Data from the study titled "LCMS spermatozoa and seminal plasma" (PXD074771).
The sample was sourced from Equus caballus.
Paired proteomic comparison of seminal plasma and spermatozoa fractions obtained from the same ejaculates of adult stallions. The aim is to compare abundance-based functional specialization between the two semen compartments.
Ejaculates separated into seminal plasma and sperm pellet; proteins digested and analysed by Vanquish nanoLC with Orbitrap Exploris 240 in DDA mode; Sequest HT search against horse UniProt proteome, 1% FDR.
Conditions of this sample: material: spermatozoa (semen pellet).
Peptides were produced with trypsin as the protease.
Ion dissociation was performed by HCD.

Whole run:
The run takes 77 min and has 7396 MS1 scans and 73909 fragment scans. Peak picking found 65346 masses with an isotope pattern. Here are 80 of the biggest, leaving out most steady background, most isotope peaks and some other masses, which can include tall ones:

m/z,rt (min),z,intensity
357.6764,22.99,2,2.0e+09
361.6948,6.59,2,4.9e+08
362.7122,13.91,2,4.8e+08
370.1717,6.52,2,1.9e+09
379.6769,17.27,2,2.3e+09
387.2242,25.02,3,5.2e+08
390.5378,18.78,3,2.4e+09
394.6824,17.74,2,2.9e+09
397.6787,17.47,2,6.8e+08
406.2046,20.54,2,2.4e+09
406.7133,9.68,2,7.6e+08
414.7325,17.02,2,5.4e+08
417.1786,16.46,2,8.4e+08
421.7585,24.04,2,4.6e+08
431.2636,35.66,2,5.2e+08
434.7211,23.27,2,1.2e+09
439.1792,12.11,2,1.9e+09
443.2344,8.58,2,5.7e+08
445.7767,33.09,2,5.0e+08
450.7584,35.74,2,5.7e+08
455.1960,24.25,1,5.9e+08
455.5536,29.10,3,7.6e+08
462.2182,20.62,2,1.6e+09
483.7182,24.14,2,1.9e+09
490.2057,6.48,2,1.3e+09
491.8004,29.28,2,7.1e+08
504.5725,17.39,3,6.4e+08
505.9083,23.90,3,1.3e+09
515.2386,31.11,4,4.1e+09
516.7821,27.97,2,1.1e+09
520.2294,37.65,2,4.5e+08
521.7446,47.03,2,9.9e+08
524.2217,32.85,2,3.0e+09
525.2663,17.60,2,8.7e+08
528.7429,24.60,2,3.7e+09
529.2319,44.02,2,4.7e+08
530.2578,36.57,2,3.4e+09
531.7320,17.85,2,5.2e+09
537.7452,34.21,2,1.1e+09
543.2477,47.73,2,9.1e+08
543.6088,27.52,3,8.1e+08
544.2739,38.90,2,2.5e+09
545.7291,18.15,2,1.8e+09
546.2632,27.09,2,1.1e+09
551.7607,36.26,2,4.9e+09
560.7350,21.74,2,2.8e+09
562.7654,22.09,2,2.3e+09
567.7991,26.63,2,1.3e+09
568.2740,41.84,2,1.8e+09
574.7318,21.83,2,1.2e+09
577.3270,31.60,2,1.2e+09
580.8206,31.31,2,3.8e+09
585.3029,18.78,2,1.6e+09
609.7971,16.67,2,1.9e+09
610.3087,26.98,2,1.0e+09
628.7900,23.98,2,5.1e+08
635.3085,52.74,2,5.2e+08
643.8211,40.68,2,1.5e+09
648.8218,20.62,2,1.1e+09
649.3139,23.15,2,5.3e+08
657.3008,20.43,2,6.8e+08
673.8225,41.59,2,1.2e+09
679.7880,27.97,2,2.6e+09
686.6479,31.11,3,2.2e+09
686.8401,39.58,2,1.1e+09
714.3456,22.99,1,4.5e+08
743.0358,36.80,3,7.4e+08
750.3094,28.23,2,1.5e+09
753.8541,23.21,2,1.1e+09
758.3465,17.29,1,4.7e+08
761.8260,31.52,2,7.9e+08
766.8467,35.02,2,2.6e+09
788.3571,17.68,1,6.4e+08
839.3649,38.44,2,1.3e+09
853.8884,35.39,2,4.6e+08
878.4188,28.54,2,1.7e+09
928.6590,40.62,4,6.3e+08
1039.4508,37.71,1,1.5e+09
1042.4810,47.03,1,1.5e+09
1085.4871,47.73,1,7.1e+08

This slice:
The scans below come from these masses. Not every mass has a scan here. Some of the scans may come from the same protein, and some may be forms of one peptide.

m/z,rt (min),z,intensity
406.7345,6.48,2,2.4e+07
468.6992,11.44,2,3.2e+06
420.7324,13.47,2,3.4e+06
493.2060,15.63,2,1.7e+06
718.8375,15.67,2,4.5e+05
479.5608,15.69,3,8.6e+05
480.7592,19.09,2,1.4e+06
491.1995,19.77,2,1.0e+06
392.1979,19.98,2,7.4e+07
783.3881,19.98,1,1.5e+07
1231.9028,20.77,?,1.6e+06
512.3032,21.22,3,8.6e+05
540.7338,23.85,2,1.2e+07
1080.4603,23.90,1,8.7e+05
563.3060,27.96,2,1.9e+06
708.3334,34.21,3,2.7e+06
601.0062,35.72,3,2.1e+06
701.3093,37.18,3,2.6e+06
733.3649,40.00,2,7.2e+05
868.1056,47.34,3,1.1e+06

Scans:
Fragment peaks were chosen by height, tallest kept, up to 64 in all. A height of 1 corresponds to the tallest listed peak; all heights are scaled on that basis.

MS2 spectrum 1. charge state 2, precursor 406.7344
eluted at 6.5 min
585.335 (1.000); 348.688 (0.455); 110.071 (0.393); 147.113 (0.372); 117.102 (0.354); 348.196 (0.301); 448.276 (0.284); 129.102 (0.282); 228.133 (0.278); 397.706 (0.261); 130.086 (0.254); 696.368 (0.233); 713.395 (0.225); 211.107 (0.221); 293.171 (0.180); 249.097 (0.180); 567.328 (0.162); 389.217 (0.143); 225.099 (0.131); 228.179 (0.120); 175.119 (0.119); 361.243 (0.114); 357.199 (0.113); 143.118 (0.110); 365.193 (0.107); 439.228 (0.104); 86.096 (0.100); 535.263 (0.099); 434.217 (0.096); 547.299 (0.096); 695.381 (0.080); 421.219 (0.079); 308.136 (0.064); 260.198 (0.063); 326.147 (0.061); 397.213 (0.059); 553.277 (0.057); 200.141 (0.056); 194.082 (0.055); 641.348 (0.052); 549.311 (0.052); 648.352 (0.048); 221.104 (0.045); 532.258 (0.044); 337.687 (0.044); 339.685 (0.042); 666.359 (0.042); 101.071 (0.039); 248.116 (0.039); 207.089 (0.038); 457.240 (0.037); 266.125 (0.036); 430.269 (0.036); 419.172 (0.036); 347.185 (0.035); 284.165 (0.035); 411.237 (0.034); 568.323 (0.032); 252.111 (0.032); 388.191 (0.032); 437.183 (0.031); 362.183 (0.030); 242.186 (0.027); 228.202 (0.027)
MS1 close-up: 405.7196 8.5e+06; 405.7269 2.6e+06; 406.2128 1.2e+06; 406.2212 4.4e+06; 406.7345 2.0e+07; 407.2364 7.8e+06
Assignments: 147.113 y1 +K; 260.198 y2 +L; 361.243 y3 +T; 448.276 y4 +S; 585.335 y5 +H; 293.171 y5^2+; 713.395 y6 +Q; 357.199 y6^2+; 228.133 b2 +VQ; 365.193 b3 +H; 553.277 b5 +ST; 666.359 b6 +L; 129.102 y1-H2O; 130.086 y1-NH3; 242.186 y2-H2O; 430.269 y4-H2O; 567.328 y5-H2O; 284.165 y5-H2O^2+; 695.381 y6-H2O; 696.368 y6-NH3; 348.196 y6-H2O^2+; 348.688 y6-NH3^2+; 211.107 b2-NH3; 347.185 b3-H2O; 434.217 b4-H2O; 535.263 b5-H2O; 648.352 b6-H2O; 200.141 a2; 207.089 HS-H2O internal; 225.099 HS internal; 266.125 QH internal; 308.136 HST-H2O internal; 326.147 HST internal; 439.228 HSTL internal; 86.096 L/I immonium; 101.071 Q immonium; 110.071 H immonium
Peptide: VQHSTLK
Assignment confidence: secure, 99%
Source protein: Beta-2-microglobulin (B2M, P30441)

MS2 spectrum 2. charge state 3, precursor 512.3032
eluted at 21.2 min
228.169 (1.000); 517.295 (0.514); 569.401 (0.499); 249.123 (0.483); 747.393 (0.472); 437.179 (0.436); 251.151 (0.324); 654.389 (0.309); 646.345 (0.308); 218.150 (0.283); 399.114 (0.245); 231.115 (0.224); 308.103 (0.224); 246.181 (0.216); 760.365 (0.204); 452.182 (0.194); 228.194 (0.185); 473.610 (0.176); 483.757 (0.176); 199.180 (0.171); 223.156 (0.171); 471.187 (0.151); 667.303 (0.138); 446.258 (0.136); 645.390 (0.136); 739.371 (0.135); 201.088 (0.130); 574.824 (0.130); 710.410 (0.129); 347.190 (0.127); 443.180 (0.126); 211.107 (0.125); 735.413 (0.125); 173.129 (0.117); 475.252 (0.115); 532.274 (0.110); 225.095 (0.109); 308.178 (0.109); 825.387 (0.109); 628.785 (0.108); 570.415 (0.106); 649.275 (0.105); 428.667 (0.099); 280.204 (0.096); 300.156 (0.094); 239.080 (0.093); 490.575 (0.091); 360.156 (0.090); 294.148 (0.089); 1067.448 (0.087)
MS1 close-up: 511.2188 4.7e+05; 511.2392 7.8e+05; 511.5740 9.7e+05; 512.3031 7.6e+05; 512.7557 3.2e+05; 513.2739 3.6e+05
Assignments: 246.181 y2 +VK; 569.401 y5 +PLI; 654.389 y11^2+; 483.757 b8^2+; 532.274 b9^2+ +P; 228.169 y4-NH3^2+; 645.390 y11-H2O^2+; 211.107 b2-NH3
Peptide: VQHSTLK[Carbamidomethyl]DPLIVK
Assignment confidence: outside chance, 30%
Lower-ranked matches: VQH[Carbamidomethyl]STLKDPLIVK - outside chance, 10%
Too few site-determining ions to place the modification firmly.
Source protein: Beta-2-microglobulin (B2M, P30441), if the peptide is right

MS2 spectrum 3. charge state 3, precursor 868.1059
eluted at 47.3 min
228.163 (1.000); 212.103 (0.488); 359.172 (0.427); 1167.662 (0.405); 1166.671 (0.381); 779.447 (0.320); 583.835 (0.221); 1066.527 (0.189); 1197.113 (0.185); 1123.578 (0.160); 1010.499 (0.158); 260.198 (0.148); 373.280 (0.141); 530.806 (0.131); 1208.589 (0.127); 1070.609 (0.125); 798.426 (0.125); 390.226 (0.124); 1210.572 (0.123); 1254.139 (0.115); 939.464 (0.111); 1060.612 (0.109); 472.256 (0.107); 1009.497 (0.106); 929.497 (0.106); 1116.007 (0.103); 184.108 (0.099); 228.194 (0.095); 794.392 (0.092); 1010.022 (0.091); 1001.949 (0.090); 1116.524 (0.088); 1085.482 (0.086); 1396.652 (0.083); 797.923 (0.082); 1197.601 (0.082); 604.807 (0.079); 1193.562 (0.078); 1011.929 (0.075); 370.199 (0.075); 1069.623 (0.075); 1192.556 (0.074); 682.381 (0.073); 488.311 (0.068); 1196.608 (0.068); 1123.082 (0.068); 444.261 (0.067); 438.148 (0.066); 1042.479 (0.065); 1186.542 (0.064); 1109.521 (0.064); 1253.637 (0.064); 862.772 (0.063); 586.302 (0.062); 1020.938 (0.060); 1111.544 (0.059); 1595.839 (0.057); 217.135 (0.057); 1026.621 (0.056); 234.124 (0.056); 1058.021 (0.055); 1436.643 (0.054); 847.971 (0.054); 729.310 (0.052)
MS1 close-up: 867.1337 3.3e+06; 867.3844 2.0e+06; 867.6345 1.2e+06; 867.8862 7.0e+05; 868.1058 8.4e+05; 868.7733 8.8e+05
Assignments: 260.198 y2 +LK; 373.280 y3 +L; 488.311 y4 +D; 1069.623 y9; 1166.671 y10 +P; 583.835 y10^2+; 797.923 y14^2+; 212.103 b2 +PN; 359.172 b3 +F; 472.256 b4 +L; 586.302 b5 +N; 1436.643 b12; 1058.021 b18^2+; 729.310 b6-NH3; 184.108 a2; 444.261 a4; 438.148 NC[Carbamidomethyl]Y internal; 798.426 y14^2+ isotope
Peptide: PNFLNC[Carbamidomethyl]YVSGFHPPEIEIDLLK
Assignment confidence: probable, 90%
Source protein: Beta-2-microglobulin (B2M, P30441)

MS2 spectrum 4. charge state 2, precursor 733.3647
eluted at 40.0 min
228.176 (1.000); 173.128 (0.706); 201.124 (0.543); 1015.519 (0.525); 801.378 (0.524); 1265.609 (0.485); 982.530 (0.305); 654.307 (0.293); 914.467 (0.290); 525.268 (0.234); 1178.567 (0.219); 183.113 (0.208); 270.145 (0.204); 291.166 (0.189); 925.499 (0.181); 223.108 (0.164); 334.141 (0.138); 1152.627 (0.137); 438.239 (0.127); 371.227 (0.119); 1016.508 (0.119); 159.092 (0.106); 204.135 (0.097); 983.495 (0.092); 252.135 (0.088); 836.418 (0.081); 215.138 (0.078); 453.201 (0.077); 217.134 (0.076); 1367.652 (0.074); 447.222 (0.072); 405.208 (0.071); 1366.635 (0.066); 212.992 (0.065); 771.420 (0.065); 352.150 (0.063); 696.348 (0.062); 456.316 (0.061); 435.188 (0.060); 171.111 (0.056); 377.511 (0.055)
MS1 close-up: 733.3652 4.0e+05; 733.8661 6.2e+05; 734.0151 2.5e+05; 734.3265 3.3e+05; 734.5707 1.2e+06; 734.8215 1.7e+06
Assignments: 204.135 y2 +GK; 291.166 y3 +S; 438.239 y4 +F; 525.268 y5 +S; 654.307 y6 +E; 801.378 y7 +F; 914.467 y8 +L; 1015.519 y9 +T; 1178.567 y10 +Y; 1265.609 y11 +S; 1366.635 y12 +T; 201.124 b2 +VT; 183.113 b2-H2O; 270.145 b3-H2O; 173.128 a2; 215.138 TL internal; 334.141 TSY-H2O internal; 352.150 TSY internal; 453.201 TSYT internal
Peptide: VTSYTLFESFSGK
Assignment confidence: secure, 99%
Source protein: Leukemia inhibitory factor receptor (LIFR, F6WDY0)

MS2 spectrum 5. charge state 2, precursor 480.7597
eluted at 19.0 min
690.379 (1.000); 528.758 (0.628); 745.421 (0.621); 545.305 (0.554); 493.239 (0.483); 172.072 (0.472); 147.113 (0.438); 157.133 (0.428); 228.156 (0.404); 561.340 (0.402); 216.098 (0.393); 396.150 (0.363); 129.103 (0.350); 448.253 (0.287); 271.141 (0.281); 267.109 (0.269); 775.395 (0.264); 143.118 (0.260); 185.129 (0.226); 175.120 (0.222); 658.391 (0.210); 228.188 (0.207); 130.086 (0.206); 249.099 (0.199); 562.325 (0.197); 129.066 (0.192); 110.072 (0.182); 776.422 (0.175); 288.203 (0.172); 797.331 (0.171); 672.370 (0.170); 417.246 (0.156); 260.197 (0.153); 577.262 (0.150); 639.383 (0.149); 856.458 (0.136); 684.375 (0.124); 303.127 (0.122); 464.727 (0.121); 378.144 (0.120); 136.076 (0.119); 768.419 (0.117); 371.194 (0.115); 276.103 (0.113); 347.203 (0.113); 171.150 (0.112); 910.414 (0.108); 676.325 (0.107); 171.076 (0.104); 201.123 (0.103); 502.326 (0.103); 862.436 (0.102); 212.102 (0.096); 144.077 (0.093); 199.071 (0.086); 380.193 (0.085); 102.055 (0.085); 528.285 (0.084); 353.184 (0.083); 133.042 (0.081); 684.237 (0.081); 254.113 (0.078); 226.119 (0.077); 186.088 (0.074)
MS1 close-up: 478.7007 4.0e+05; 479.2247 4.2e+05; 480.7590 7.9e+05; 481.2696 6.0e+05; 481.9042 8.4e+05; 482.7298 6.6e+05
Assignments: 175.120 y1 +R; 288.203 y2 +L; 417.246 y3 +E; 545.305 y4 +Q; 658.391 y5 +I; 745.421 y6 +S; 216.098 b2 +TN; 303.127 b3 +S; 528.285 y4-NH3; 199.071 b2-NH3; 102.055 E immonium
Peptide: TNSIQELR
Assignment confidence: secure, 99%
Source protein: Leukemia inhibitory factor receptor (LIFR, F6WDY0)

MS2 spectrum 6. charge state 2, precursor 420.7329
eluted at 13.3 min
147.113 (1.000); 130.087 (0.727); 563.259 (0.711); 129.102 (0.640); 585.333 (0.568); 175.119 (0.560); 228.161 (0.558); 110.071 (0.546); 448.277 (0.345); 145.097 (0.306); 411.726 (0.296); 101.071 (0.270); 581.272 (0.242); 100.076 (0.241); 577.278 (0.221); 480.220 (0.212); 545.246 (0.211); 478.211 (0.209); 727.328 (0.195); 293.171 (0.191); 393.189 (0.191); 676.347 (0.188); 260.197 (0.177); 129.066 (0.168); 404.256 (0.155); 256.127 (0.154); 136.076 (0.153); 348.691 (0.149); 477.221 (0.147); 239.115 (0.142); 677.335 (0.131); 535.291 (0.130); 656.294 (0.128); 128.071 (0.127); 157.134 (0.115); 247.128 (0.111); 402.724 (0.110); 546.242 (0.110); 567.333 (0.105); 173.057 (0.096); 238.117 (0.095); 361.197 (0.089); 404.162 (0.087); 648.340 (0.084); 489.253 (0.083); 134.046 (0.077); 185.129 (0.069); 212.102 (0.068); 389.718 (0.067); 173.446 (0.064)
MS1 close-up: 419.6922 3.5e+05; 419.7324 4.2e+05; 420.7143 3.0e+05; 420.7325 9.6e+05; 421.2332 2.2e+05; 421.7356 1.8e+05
Relative to scan 1, the neutral mass is about 28.00 Da heavier. Shared peaks include scan 1's y1, y2, y4, y5 and y5^2+. Shifted by that mass: that scan's b2 to 256.127, b3 to 393.189, b5 to 581.272.
Assignments: 147.113 y1 +K; 260.197 y2 +L; 448.277 y4 +ST; 585.333 y5 +H; 293.171 y5^2+; 128.071 b1 +[Formyl]-V; 256.127 b2 +Q; 393.189 b3 +H; 480.220 b4 +S; 581.272 b5 +T; 129.102 y1-H2O; 130.087 y1-NH3; 348.691 y6-NH3^2+; 238.117 b2-H2O; 563.259 b5-H2O; 676.347 b6-H2O; 100.076 a1; 411.726 parent-H2O^2+; 101.071 Q immonium; 110.071 H immonium
Peptide: [Formyl]-VQHSTLK
Assignment confidence: probable, 90%
Source protein: Beta-2-microglobulin (B2M, P30441)

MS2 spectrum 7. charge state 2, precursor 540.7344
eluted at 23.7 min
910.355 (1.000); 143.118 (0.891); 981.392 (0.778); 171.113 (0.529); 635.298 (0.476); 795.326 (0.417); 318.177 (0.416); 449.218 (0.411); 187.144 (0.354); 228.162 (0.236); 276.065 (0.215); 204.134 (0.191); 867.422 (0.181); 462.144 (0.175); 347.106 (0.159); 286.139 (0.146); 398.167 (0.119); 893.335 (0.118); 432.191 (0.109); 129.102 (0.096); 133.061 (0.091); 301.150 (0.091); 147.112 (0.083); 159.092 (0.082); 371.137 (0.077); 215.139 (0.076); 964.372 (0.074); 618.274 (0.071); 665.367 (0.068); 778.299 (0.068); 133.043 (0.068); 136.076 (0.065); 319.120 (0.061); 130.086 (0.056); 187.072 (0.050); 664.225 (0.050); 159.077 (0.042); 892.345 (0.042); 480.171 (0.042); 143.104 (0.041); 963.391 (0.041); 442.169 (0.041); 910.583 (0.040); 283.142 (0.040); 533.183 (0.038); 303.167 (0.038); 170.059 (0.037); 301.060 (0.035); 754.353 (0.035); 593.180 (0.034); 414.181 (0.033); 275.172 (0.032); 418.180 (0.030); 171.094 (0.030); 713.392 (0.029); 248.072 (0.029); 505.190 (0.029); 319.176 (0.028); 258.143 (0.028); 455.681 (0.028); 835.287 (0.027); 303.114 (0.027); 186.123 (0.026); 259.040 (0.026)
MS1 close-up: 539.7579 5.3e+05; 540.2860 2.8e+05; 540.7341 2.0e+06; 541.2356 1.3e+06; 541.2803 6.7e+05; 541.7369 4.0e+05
Assignments: 147.112 y1 +K; 204.134 y2 +G; 318.177 y3 +N; 449.218 y4 +M; 635.298 y5 +W; 795.326 y6 +C[Carbamidomethyl]; 398.167 y6^2+; 910.355 y7 +D; 455.681 y7^2+; 981.392 y8 +A; 171.113 b2 +VA; 286.139 b3 +D; 129.102 y1-H2O; 130.086 y1-NH3; 186.123 y2-H2O; 301.150 y3-NH3; 432.191 y4-NH3; 618.274 y5-NH3; 778.299 y6-NH3; 892.345 y7-H2O; 893.335 y7-NH3; 964.372 y8-NH3; 143.118 a2; 258.143 a3; 159.077 AD-CO internal; 187.072 AD internal; 248.072 DC[Carbamidomethyl]-CO internal; 276.065 DC[Carbamidomethyl] internal; 303.114 MNG internal; 462.144 DC[Carbamidomethyl]W internal; 533.183 ADC[Carbamidomethyl]W internal; 133.043 C(cam) immonium; 159.092 W immonium
Peptide: VADC[Carbamidomethyl]WMNGK
Assignment confidence: secure, 99%
Source protein: Beta-defensin (A0A3Q2H9R4)

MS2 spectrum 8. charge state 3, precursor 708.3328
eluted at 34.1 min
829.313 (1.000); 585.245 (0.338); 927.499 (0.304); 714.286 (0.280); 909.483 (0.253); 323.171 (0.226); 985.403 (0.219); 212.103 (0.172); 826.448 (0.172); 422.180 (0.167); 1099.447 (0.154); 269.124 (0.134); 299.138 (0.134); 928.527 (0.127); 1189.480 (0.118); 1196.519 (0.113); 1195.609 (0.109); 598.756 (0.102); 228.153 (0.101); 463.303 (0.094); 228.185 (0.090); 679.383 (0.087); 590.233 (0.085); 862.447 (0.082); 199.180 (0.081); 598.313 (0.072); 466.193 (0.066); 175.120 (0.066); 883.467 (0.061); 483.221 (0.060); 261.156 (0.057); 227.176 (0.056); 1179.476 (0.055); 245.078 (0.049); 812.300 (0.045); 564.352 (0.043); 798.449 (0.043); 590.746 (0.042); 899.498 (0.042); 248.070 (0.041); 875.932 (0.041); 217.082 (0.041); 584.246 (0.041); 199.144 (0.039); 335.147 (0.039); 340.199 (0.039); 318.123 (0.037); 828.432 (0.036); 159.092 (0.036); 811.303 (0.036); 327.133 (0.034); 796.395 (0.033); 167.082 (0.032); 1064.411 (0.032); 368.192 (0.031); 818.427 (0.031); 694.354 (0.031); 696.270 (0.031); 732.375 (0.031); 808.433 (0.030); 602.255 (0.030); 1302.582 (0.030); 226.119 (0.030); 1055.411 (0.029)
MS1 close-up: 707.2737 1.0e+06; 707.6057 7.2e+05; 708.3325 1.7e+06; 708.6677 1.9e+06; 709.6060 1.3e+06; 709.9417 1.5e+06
Assignments: 175.120 y1 +R; 335.147 y2 +C[Carbamidomethyl]; 422.180 y3 +S; 585.245 y4 +Y; 714.286 y5 +E; 829.313 y6 +D; 985.403 y8 +GV; 1099.447 y9 +N; 1196.519 y10 +P; 598.756 y10^2+; 227.176 b2 +LL; 463.303 b4 +VH; 564.352 b5 +T; 679.383 b6 +D; 340.199 b6^2+; 826.448 b7 +F; 927.499 b8 +T; 1195.609 b11 +PNG; 598.313 b11^2+; 318.123 y2-NH3; 696.270 y5-H2O; 811.303 y6-H2O; 812.300 y6-NH3; 1179.476 y10-NH3; 590.233 y10-NH3^2+; 808.433 b7-H2O; 909.483 b8-H2O; 199.180 a2; 798.449 a7; 899.498 a8; 212.103 PN internal; 217.082 TD internal; 245.078 DE internal; 248.070 SC[Carbamidomethyl] internal; 269.124 PNG internal; 368.192 PNGV internal; 483.221 PNGVD internal
Peptide: LLVHTDFTPNGVDEYSC[Carbamidomethyl]R
Assignment confidence: secure, 99%
Source protein: Beta-2-microglobulin (B2M, P30441)

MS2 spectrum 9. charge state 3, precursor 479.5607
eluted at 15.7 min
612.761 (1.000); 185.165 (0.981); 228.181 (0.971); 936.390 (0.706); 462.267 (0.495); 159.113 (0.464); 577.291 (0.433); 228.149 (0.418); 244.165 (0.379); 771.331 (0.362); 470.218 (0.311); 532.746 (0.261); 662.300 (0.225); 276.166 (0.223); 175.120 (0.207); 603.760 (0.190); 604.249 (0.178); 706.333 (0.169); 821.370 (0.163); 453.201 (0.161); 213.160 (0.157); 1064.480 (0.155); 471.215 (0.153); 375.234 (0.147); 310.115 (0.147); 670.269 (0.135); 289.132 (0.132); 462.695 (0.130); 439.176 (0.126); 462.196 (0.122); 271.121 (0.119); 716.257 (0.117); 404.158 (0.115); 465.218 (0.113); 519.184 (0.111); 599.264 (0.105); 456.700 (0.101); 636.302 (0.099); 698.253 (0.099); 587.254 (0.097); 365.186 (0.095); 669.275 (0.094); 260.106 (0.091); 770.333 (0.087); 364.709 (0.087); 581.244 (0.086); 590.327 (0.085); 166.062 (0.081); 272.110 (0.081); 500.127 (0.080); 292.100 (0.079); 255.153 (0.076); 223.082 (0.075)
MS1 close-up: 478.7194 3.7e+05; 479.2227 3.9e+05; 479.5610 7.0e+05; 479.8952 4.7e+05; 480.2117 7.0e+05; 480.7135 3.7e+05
Assignments: 175.120 y1 +R; 276.166 y2 +T; 375.234 y3 +V; 462.267 y4 +S; 577.291 y5 +D; 706.333 y6 +E; 821.370 y7 +D; 936.390 y8 +D; 1064.480 y9 +K; 532.746 y9^2+; 612.761 y10^2+ +C[Carbamidomethyl]; 662.300 y11^2+ +V; 213.160 b2 +LV; 603.760 y10-H2O^2+; 604.249 y10-NH3^2+; 185.165 a2; 260.106 VC[Carbamidomethyl] internal; 289.132 C[Carbamidomethyl]K internal; 404.158 C[Carbamidomethyl]KD internal; 519.184 C[Carbamidomethyl]KDD internal
Peptide: LVC[Carbamidomethyl]KDDEDSVTR
Assignment confidence: secure, 99%
Source protein: Beta-defensin (A0A3Q2H9R4)

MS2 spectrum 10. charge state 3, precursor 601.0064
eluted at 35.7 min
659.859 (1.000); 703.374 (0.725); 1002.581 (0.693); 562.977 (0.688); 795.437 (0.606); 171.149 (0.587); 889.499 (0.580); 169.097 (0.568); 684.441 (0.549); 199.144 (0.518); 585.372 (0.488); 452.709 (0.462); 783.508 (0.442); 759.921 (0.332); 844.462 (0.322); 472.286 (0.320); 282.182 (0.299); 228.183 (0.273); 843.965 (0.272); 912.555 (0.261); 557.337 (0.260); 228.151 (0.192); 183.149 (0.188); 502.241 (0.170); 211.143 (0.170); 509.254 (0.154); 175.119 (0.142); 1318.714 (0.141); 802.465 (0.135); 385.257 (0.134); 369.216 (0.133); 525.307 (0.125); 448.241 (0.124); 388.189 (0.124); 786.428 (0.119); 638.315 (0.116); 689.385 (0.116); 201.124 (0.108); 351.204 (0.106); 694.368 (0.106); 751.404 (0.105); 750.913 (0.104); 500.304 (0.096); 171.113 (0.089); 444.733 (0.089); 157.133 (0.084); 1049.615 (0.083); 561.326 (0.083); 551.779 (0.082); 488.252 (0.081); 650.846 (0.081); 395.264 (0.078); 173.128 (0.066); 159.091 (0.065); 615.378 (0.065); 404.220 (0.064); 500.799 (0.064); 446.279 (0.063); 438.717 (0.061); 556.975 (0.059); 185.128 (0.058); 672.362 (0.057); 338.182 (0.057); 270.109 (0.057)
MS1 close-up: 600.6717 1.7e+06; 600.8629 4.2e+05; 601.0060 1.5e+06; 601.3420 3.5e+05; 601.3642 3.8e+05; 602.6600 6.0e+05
Assignments: 175.119 y1 +R; 385.257 y3 +PL; 472.286 y4 +S; 585.372 y5 +I; 684.441 y6 +V; 783.508 y7 +V; 912.555 y8 +E; 1049.615 y9 +H; 525.307 y9^2+; 1318.714 y12 +PGD; 659.859 y12^2+; 703.374 y13^2+ +S; 759.921 y14^2+ +L; 795.437 y15^2+ +A; 843.965 y16^2+ +P; 562.977 y16^3+; 211.143 b2 +IP; 282.182 b3 +A; 395.264 b4 +L; 751.404 b8; 444.733 b9^2+ +H; 509.254 b10^2+ +E; 650.846 y12-H2O^2+; 694.368 y13-H2O^2+; 750.913 y14-H2O^2+; 786.428 y15-H2O^2+; 183.149 a2; 157.133 AL-CO internal; 169.097 PA internal; 171.149 VV-CO internal; 173.128 LS-CO internal; 185.128 AL internal; 199.144 VV internal; 201.124 LS internal; 270.109 PGD internal; 369.216 PALS internal; 844.462 y16^2+ isotope
Peptide: IPALSPGDHEVVISPLR selected as M+1
Assignment confidence: secure, 99%
Source protein: Leukemia inhibitory factor receptor (LIFR, F6WDY0)

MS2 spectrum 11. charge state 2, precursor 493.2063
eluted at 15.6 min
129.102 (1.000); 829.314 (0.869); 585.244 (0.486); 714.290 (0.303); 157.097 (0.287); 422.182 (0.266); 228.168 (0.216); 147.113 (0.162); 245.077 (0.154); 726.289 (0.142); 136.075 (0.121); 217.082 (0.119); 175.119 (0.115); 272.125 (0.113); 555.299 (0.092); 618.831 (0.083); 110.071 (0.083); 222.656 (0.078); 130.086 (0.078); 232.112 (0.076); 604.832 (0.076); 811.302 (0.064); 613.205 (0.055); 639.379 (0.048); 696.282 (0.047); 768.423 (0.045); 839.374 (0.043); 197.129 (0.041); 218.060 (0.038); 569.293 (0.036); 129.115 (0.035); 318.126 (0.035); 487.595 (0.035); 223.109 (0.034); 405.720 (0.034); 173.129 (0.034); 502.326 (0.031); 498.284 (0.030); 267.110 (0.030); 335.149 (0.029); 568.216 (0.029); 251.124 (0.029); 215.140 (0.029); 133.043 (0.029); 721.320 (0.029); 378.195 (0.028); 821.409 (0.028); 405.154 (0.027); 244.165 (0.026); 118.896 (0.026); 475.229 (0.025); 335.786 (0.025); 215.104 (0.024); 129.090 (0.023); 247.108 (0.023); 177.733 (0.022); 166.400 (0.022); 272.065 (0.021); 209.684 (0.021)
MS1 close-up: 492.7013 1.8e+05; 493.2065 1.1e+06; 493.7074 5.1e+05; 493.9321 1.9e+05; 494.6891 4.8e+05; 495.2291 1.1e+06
Against scan 8, the neutral mass is about 1137.58 Da lighter. Recurring here: that scan's y1, y2, y3, y4, y5 and y6.
Assignments: 175.119 y1 +R; 335.149 y2 +C[Carbamidomethyl]; 422.182 y3 +S; 585.244 y4 +Y; 714.290 y5 +E; 829.314 y6 +D; 157.097 b2 +GV; 272.125 b3 +D; 811.302 b7; 318.126 y2-NH3; 405.154 y3-NH3; 568.216 y4-NH3; 696.282 y5-H2O; 129.102 a2; 215.104 VD internal; 217.082 DE-CO internal; 245.077 DE internal; 129.115 R immonium; 133.043 C(cam) immonium; 136.075 Y immonium
Peptide: GVDEYSC[Carbamidomethyl]R
Assignment confidence: secure, 99%
Source protein: Beta-2-microglobulin (B2M, P30441)

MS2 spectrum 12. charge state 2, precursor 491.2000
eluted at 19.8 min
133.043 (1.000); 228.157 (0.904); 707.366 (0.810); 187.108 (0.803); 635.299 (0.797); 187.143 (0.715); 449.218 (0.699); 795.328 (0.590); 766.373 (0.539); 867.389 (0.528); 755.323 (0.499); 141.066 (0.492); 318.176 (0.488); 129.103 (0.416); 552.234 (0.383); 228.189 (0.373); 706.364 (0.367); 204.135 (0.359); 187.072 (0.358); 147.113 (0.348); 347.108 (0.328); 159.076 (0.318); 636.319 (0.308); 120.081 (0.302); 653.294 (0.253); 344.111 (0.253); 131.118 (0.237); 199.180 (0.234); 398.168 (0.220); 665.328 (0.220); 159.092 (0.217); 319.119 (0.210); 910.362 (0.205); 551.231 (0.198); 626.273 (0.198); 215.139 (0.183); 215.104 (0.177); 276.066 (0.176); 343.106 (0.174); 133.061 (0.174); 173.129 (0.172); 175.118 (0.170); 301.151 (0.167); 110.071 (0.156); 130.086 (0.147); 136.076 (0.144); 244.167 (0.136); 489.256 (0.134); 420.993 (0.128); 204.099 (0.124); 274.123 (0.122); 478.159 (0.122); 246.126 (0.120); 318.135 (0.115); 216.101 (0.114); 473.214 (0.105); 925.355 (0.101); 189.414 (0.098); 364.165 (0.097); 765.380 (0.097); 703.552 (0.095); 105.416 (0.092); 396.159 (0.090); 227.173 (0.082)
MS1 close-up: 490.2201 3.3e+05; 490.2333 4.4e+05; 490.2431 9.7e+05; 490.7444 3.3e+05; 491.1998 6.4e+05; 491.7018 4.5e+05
Against scan 7, this peptide measures about 99.07 Da lighter. Shared peaks include scan 7's y1, y2, y3, y4, y5, y6, y6^2+ and y7. Shifted by that mass: that scan's b3 to 187.072 (b2 here).
Assignments: 147.113 y1 +K; 204.135 y2 +G; 318.176 y3 +N; 449.218 y4 +M; 635.299 y5 +W; 795.328 y6 +C[Carbamidomethyl]; 398.168 y6^2+; 910.362 y7 +D; 187.072 b2 +AD; 129.103 y1-H2O; 130.086 y1-NH3; 187.108 y2-NH3; 301.151 y3-NH3; 159.076 a2; 478.159 C[Carbamidomethyl]WM internal; 133.043 C(cam) immonium; 159.092 W immonium
Peptide: ADC[Carbamidomethyl]WMNGK
Assignment confidence: secure, 99%
Source protein: Beta-defensin (A0A3Q2H9R4)

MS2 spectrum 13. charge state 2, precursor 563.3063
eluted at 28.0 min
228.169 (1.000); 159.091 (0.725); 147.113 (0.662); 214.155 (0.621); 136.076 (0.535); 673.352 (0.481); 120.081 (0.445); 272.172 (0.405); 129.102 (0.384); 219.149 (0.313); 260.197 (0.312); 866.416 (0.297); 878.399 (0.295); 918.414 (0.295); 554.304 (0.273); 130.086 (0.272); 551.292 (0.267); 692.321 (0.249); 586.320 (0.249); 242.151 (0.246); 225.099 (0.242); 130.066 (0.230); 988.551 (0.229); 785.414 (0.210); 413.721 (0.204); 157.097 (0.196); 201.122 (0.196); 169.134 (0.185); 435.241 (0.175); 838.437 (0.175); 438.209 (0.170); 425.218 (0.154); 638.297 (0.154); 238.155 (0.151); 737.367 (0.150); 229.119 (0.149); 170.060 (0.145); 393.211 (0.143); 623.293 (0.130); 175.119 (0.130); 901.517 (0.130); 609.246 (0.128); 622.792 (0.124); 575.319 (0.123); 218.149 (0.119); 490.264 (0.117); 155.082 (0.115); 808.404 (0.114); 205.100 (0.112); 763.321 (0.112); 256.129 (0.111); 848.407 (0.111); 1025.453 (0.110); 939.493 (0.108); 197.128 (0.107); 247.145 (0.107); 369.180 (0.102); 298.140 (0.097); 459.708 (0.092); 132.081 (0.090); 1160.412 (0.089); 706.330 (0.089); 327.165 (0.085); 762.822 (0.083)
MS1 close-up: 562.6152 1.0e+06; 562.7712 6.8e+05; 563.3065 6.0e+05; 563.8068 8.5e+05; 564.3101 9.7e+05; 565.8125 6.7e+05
Assignments: 147.113 y1 +K; 260.197 y2 +I; 575.319 y4 +WE; 901.517 y7 +NVI; 988.551 y8 +S; 225.099 b2 +HS; 438.209 b4 +NV; 551.292 b5 +I; 737.367 b6 +W; 866.416 b7 +E; 129.102 y1-H2O; 130.086 y1-NH3; 848.407 b7-H2O; 554.304 parent-H2O^2+; 159.091 W immonium
Peptide: HSNVIWEIK
Assignment confidence: secure, 99%
Source protein: Leukemia inhibitory factor receptor (LIFR, F6WDY0)

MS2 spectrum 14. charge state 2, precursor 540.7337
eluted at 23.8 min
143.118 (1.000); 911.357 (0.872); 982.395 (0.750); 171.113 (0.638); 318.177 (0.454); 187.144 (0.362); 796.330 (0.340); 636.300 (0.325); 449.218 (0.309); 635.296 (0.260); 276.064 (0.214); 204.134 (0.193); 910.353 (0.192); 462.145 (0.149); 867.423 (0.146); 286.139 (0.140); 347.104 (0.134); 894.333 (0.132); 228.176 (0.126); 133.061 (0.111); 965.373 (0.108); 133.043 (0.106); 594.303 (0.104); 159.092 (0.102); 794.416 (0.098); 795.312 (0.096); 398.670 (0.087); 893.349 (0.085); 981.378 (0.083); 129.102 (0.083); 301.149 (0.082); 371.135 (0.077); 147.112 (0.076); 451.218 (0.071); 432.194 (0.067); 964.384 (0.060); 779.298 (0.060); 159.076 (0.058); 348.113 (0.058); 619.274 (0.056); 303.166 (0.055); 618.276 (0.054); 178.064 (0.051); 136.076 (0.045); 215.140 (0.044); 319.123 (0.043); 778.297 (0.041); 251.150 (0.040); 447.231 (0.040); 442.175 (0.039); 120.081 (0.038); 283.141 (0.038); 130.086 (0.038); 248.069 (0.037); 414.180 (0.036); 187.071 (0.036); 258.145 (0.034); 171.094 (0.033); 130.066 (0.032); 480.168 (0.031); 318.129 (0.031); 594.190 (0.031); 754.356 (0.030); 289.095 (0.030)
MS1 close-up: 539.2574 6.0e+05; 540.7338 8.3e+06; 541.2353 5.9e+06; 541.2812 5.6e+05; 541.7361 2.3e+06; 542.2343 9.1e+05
The same precursor as scan 7 and at about the same time. Recurring here: that scan's b2, b3, y1, y2, y3, y4, y5 and y7.
Assignments: 147.112 y1 +K; 204.134 y2 +G; 318.177 y3 +N; 449.218 y4 +M; 635.296 y5 +W; 910.353 y7 +DC[Carbamidomethyl]; 171.113 b2 +VA; 286.139 b3 +D; 129.102 y1-H2O; 130.086 y1-NH3; 301.149 y3-NH3; 432.194 y4-NH3; 618.276 y5-NH3; 778.297 y6-NH3; 143.118 a2; 258.145 a3; 159.076 AD-CO internal; 187.071 AD internal; 248.069 DC[Carbamidomethyl]-CO internal; 276.064 DC[Carbamidomethyl] internal; 318.129 WM internal; 347.104 ADC[Carbamidomethyl] internal; 462.145 DC[Carbamidomethyl]W internal; 133.043 C(cam) immonium; 159.092 W immonium
Peptide: VADC[Carbamidomethyl]WMNGK
Assignment confidence: secure, 99%
Source protein: Beta-defensin (A0A3Q2H9R4)

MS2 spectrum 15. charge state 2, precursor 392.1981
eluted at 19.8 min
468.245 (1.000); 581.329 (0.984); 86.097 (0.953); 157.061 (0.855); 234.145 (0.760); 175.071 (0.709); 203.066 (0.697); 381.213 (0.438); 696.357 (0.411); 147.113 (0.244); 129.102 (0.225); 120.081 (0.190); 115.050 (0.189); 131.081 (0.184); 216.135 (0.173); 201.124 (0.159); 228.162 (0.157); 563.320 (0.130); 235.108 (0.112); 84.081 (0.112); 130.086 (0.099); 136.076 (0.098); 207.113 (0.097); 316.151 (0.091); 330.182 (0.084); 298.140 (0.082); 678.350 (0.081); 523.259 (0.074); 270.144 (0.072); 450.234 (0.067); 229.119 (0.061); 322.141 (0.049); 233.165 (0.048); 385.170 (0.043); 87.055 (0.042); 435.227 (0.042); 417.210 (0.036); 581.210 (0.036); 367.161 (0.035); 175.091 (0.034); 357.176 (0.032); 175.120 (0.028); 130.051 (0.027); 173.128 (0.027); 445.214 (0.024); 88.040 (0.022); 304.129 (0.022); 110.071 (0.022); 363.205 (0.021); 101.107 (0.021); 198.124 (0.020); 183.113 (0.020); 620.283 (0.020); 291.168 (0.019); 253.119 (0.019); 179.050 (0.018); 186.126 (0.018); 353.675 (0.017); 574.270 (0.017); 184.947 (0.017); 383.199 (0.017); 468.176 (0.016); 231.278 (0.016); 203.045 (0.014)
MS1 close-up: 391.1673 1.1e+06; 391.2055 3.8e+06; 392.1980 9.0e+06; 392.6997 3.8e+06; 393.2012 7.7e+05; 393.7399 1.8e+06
Assignments: 147.113 y1 +K; 234.145 y2 +S; 381.213 y3 +F; 468.245 y4 +S; 581.329 y5 +L; 291.168 y5^2+; 696.357 y6 +D; 203.066 b2 +SD; 316.151 b3 +L; 129.102 y1-H2O; 130.086 y1-NH3; 216.135 y2-H2O; 363.205 y3-H2O; 450.234 y4-H2O; 563.320 y5-H2O; 678.350 y6-H2O; 298.140 b3-H2O; 385.170 b4-H2O; 175.071 a2; 173.128 LS-CO internal; 183.113 LS-H2O internal; 201.124 LS internal; 207.113 SF-CO internal; 229.119 DL internal; 235.108 SF internal; 304.129 SFS-H2O internal; 322.141 SFS internal; 435.227 LSFS internal; 84.081 K-NH3 immonium; 86.097 L/I immonium; 88.040 D immonium; 101.107 K immonium; 120.081 F immonium
Peptide: SDLSFSK
Assignment confidence: secure, 99%
Source protein: Beta-2-microglobulin (B2M, P30441)

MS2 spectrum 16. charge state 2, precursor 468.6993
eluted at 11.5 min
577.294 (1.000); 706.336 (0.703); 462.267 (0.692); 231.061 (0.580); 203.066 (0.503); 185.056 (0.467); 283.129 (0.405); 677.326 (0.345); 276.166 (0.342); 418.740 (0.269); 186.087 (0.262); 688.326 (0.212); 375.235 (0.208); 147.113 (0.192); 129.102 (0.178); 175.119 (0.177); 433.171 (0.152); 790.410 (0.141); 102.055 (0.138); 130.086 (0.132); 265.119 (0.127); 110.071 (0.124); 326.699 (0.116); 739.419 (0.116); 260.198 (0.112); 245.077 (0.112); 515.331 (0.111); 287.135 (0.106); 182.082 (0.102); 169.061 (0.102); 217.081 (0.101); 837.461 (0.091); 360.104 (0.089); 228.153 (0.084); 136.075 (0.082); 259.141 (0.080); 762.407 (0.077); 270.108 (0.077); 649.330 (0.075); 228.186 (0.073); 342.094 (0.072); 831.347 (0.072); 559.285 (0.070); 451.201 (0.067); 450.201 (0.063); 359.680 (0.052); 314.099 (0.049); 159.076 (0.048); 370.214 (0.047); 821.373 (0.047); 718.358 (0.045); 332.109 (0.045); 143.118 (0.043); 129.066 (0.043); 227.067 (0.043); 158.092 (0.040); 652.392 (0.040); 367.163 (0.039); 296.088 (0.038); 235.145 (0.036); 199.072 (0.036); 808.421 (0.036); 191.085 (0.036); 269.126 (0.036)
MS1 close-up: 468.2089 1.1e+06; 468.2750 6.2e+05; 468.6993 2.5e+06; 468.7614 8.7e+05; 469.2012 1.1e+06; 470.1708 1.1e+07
Compared with scan 9, this peptide measures about 500.28 Da lighter. The peaks in common include that scan's y1, y2, y3, y4, y5 and y6.
Assignments: 175.119 y1 +R; 276.166 y2 +T; 375.235 y3 +V; 462.267 y4 +S; 577.294 y5 +D; 706.336 y6 +E; 231.061 b2 +DD; 360.104 b3 +E; 158.092 y1-NH3; 259.141 y2-NH3; 559.285 y5-H2O; 688.326 y6-H2O; 342.094 b3-H2O; 203.066 a2; 332.109 a3; 217.081 DE-CO internal; 227.067 DE-H2O internal; 245.077 DE internal; 102.055 E immonium
Peptide: DDEDSVTR
Assignment confidence: secure, 99%
Source protein: Beta-defensin (A0A3Q2H9R4)

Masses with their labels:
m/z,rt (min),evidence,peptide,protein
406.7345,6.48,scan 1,VQHSTLK,B2M
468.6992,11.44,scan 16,DDEDSVTR,Beta-defensin (A0A3Q2H9R4)
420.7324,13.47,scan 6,[Formyl]-VQHSTLK,B2M
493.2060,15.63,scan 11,GVDEYSC[Carbamidomethyl]R,B2M
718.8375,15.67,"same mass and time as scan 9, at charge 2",LVC[Carbamidomethyl]KDDEDSVTR,Beta-defensin (A0A3Q2H9R4)
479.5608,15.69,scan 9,LVC[Carbamidomethyl]KDDEDSVTR,Beta-defensin (A0A3Q2H9R4)
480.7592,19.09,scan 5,TNSIQELR,LIFR
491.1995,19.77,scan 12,ADC[Carbamidomethyl]WMNGK,Beta-defensin (A0A3Q2H9R4)
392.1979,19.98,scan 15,SDLSFSK,B2M
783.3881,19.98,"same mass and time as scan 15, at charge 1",SDLSFSK,B2M
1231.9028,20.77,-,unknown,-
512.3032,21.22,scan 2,VQHSTLK[Carbamidomethyl]DPLIVK (only a guess),"B2M, if the peptide is right"
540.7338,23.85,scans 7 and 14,VADC[Carbamidomethyl]WMNGK,Beta-defensin (A0A3Q2H9R4)
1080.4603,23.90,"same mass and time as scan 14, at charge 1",VADC[Carbamidomethyl]WMNGK,Beta-defensin (A0A3Q2H9R4)
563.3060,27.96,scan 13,HSNVIWEIK,LIFR
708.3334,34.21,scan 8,LLVHTDFTPNGVDEYSC[Carbamidomethyl]R,B2M
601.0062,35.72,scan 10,IPALSPGDHEVVISPLR selected as M+1,LIFR
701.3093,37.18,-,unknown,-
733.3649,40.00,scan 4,VTSYTLFESFSGK,LIFR
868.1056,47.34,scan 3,PNFLNC[Carbamidomethyl]YVSGFHPPEIEIDLLK,B2M

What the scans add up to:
- Scans 1, 3, 6, 8, 11 and 15: 5 peptides of Beta-2-microglobulin (B2M, P30441). These scans cover residues 40-61, 71-77 and 83-107 of its 118 residues. Scan 2 may belong here too.
- Scans 4, 5, 10 and 13: 4 peptides of Leukemia inhibitory factor receptor (LIFR, F6WDY0). These scans cover residues 335-351, 402-410, 601-613 and 708-715 of its 1332 residues.
- Scans 7, 9, 12, 14 and 16: 4 peptides of Beta-defensin (A0A3Q2H9R4). These scans cover residues 38-46 and 49-60 of its 104 residues.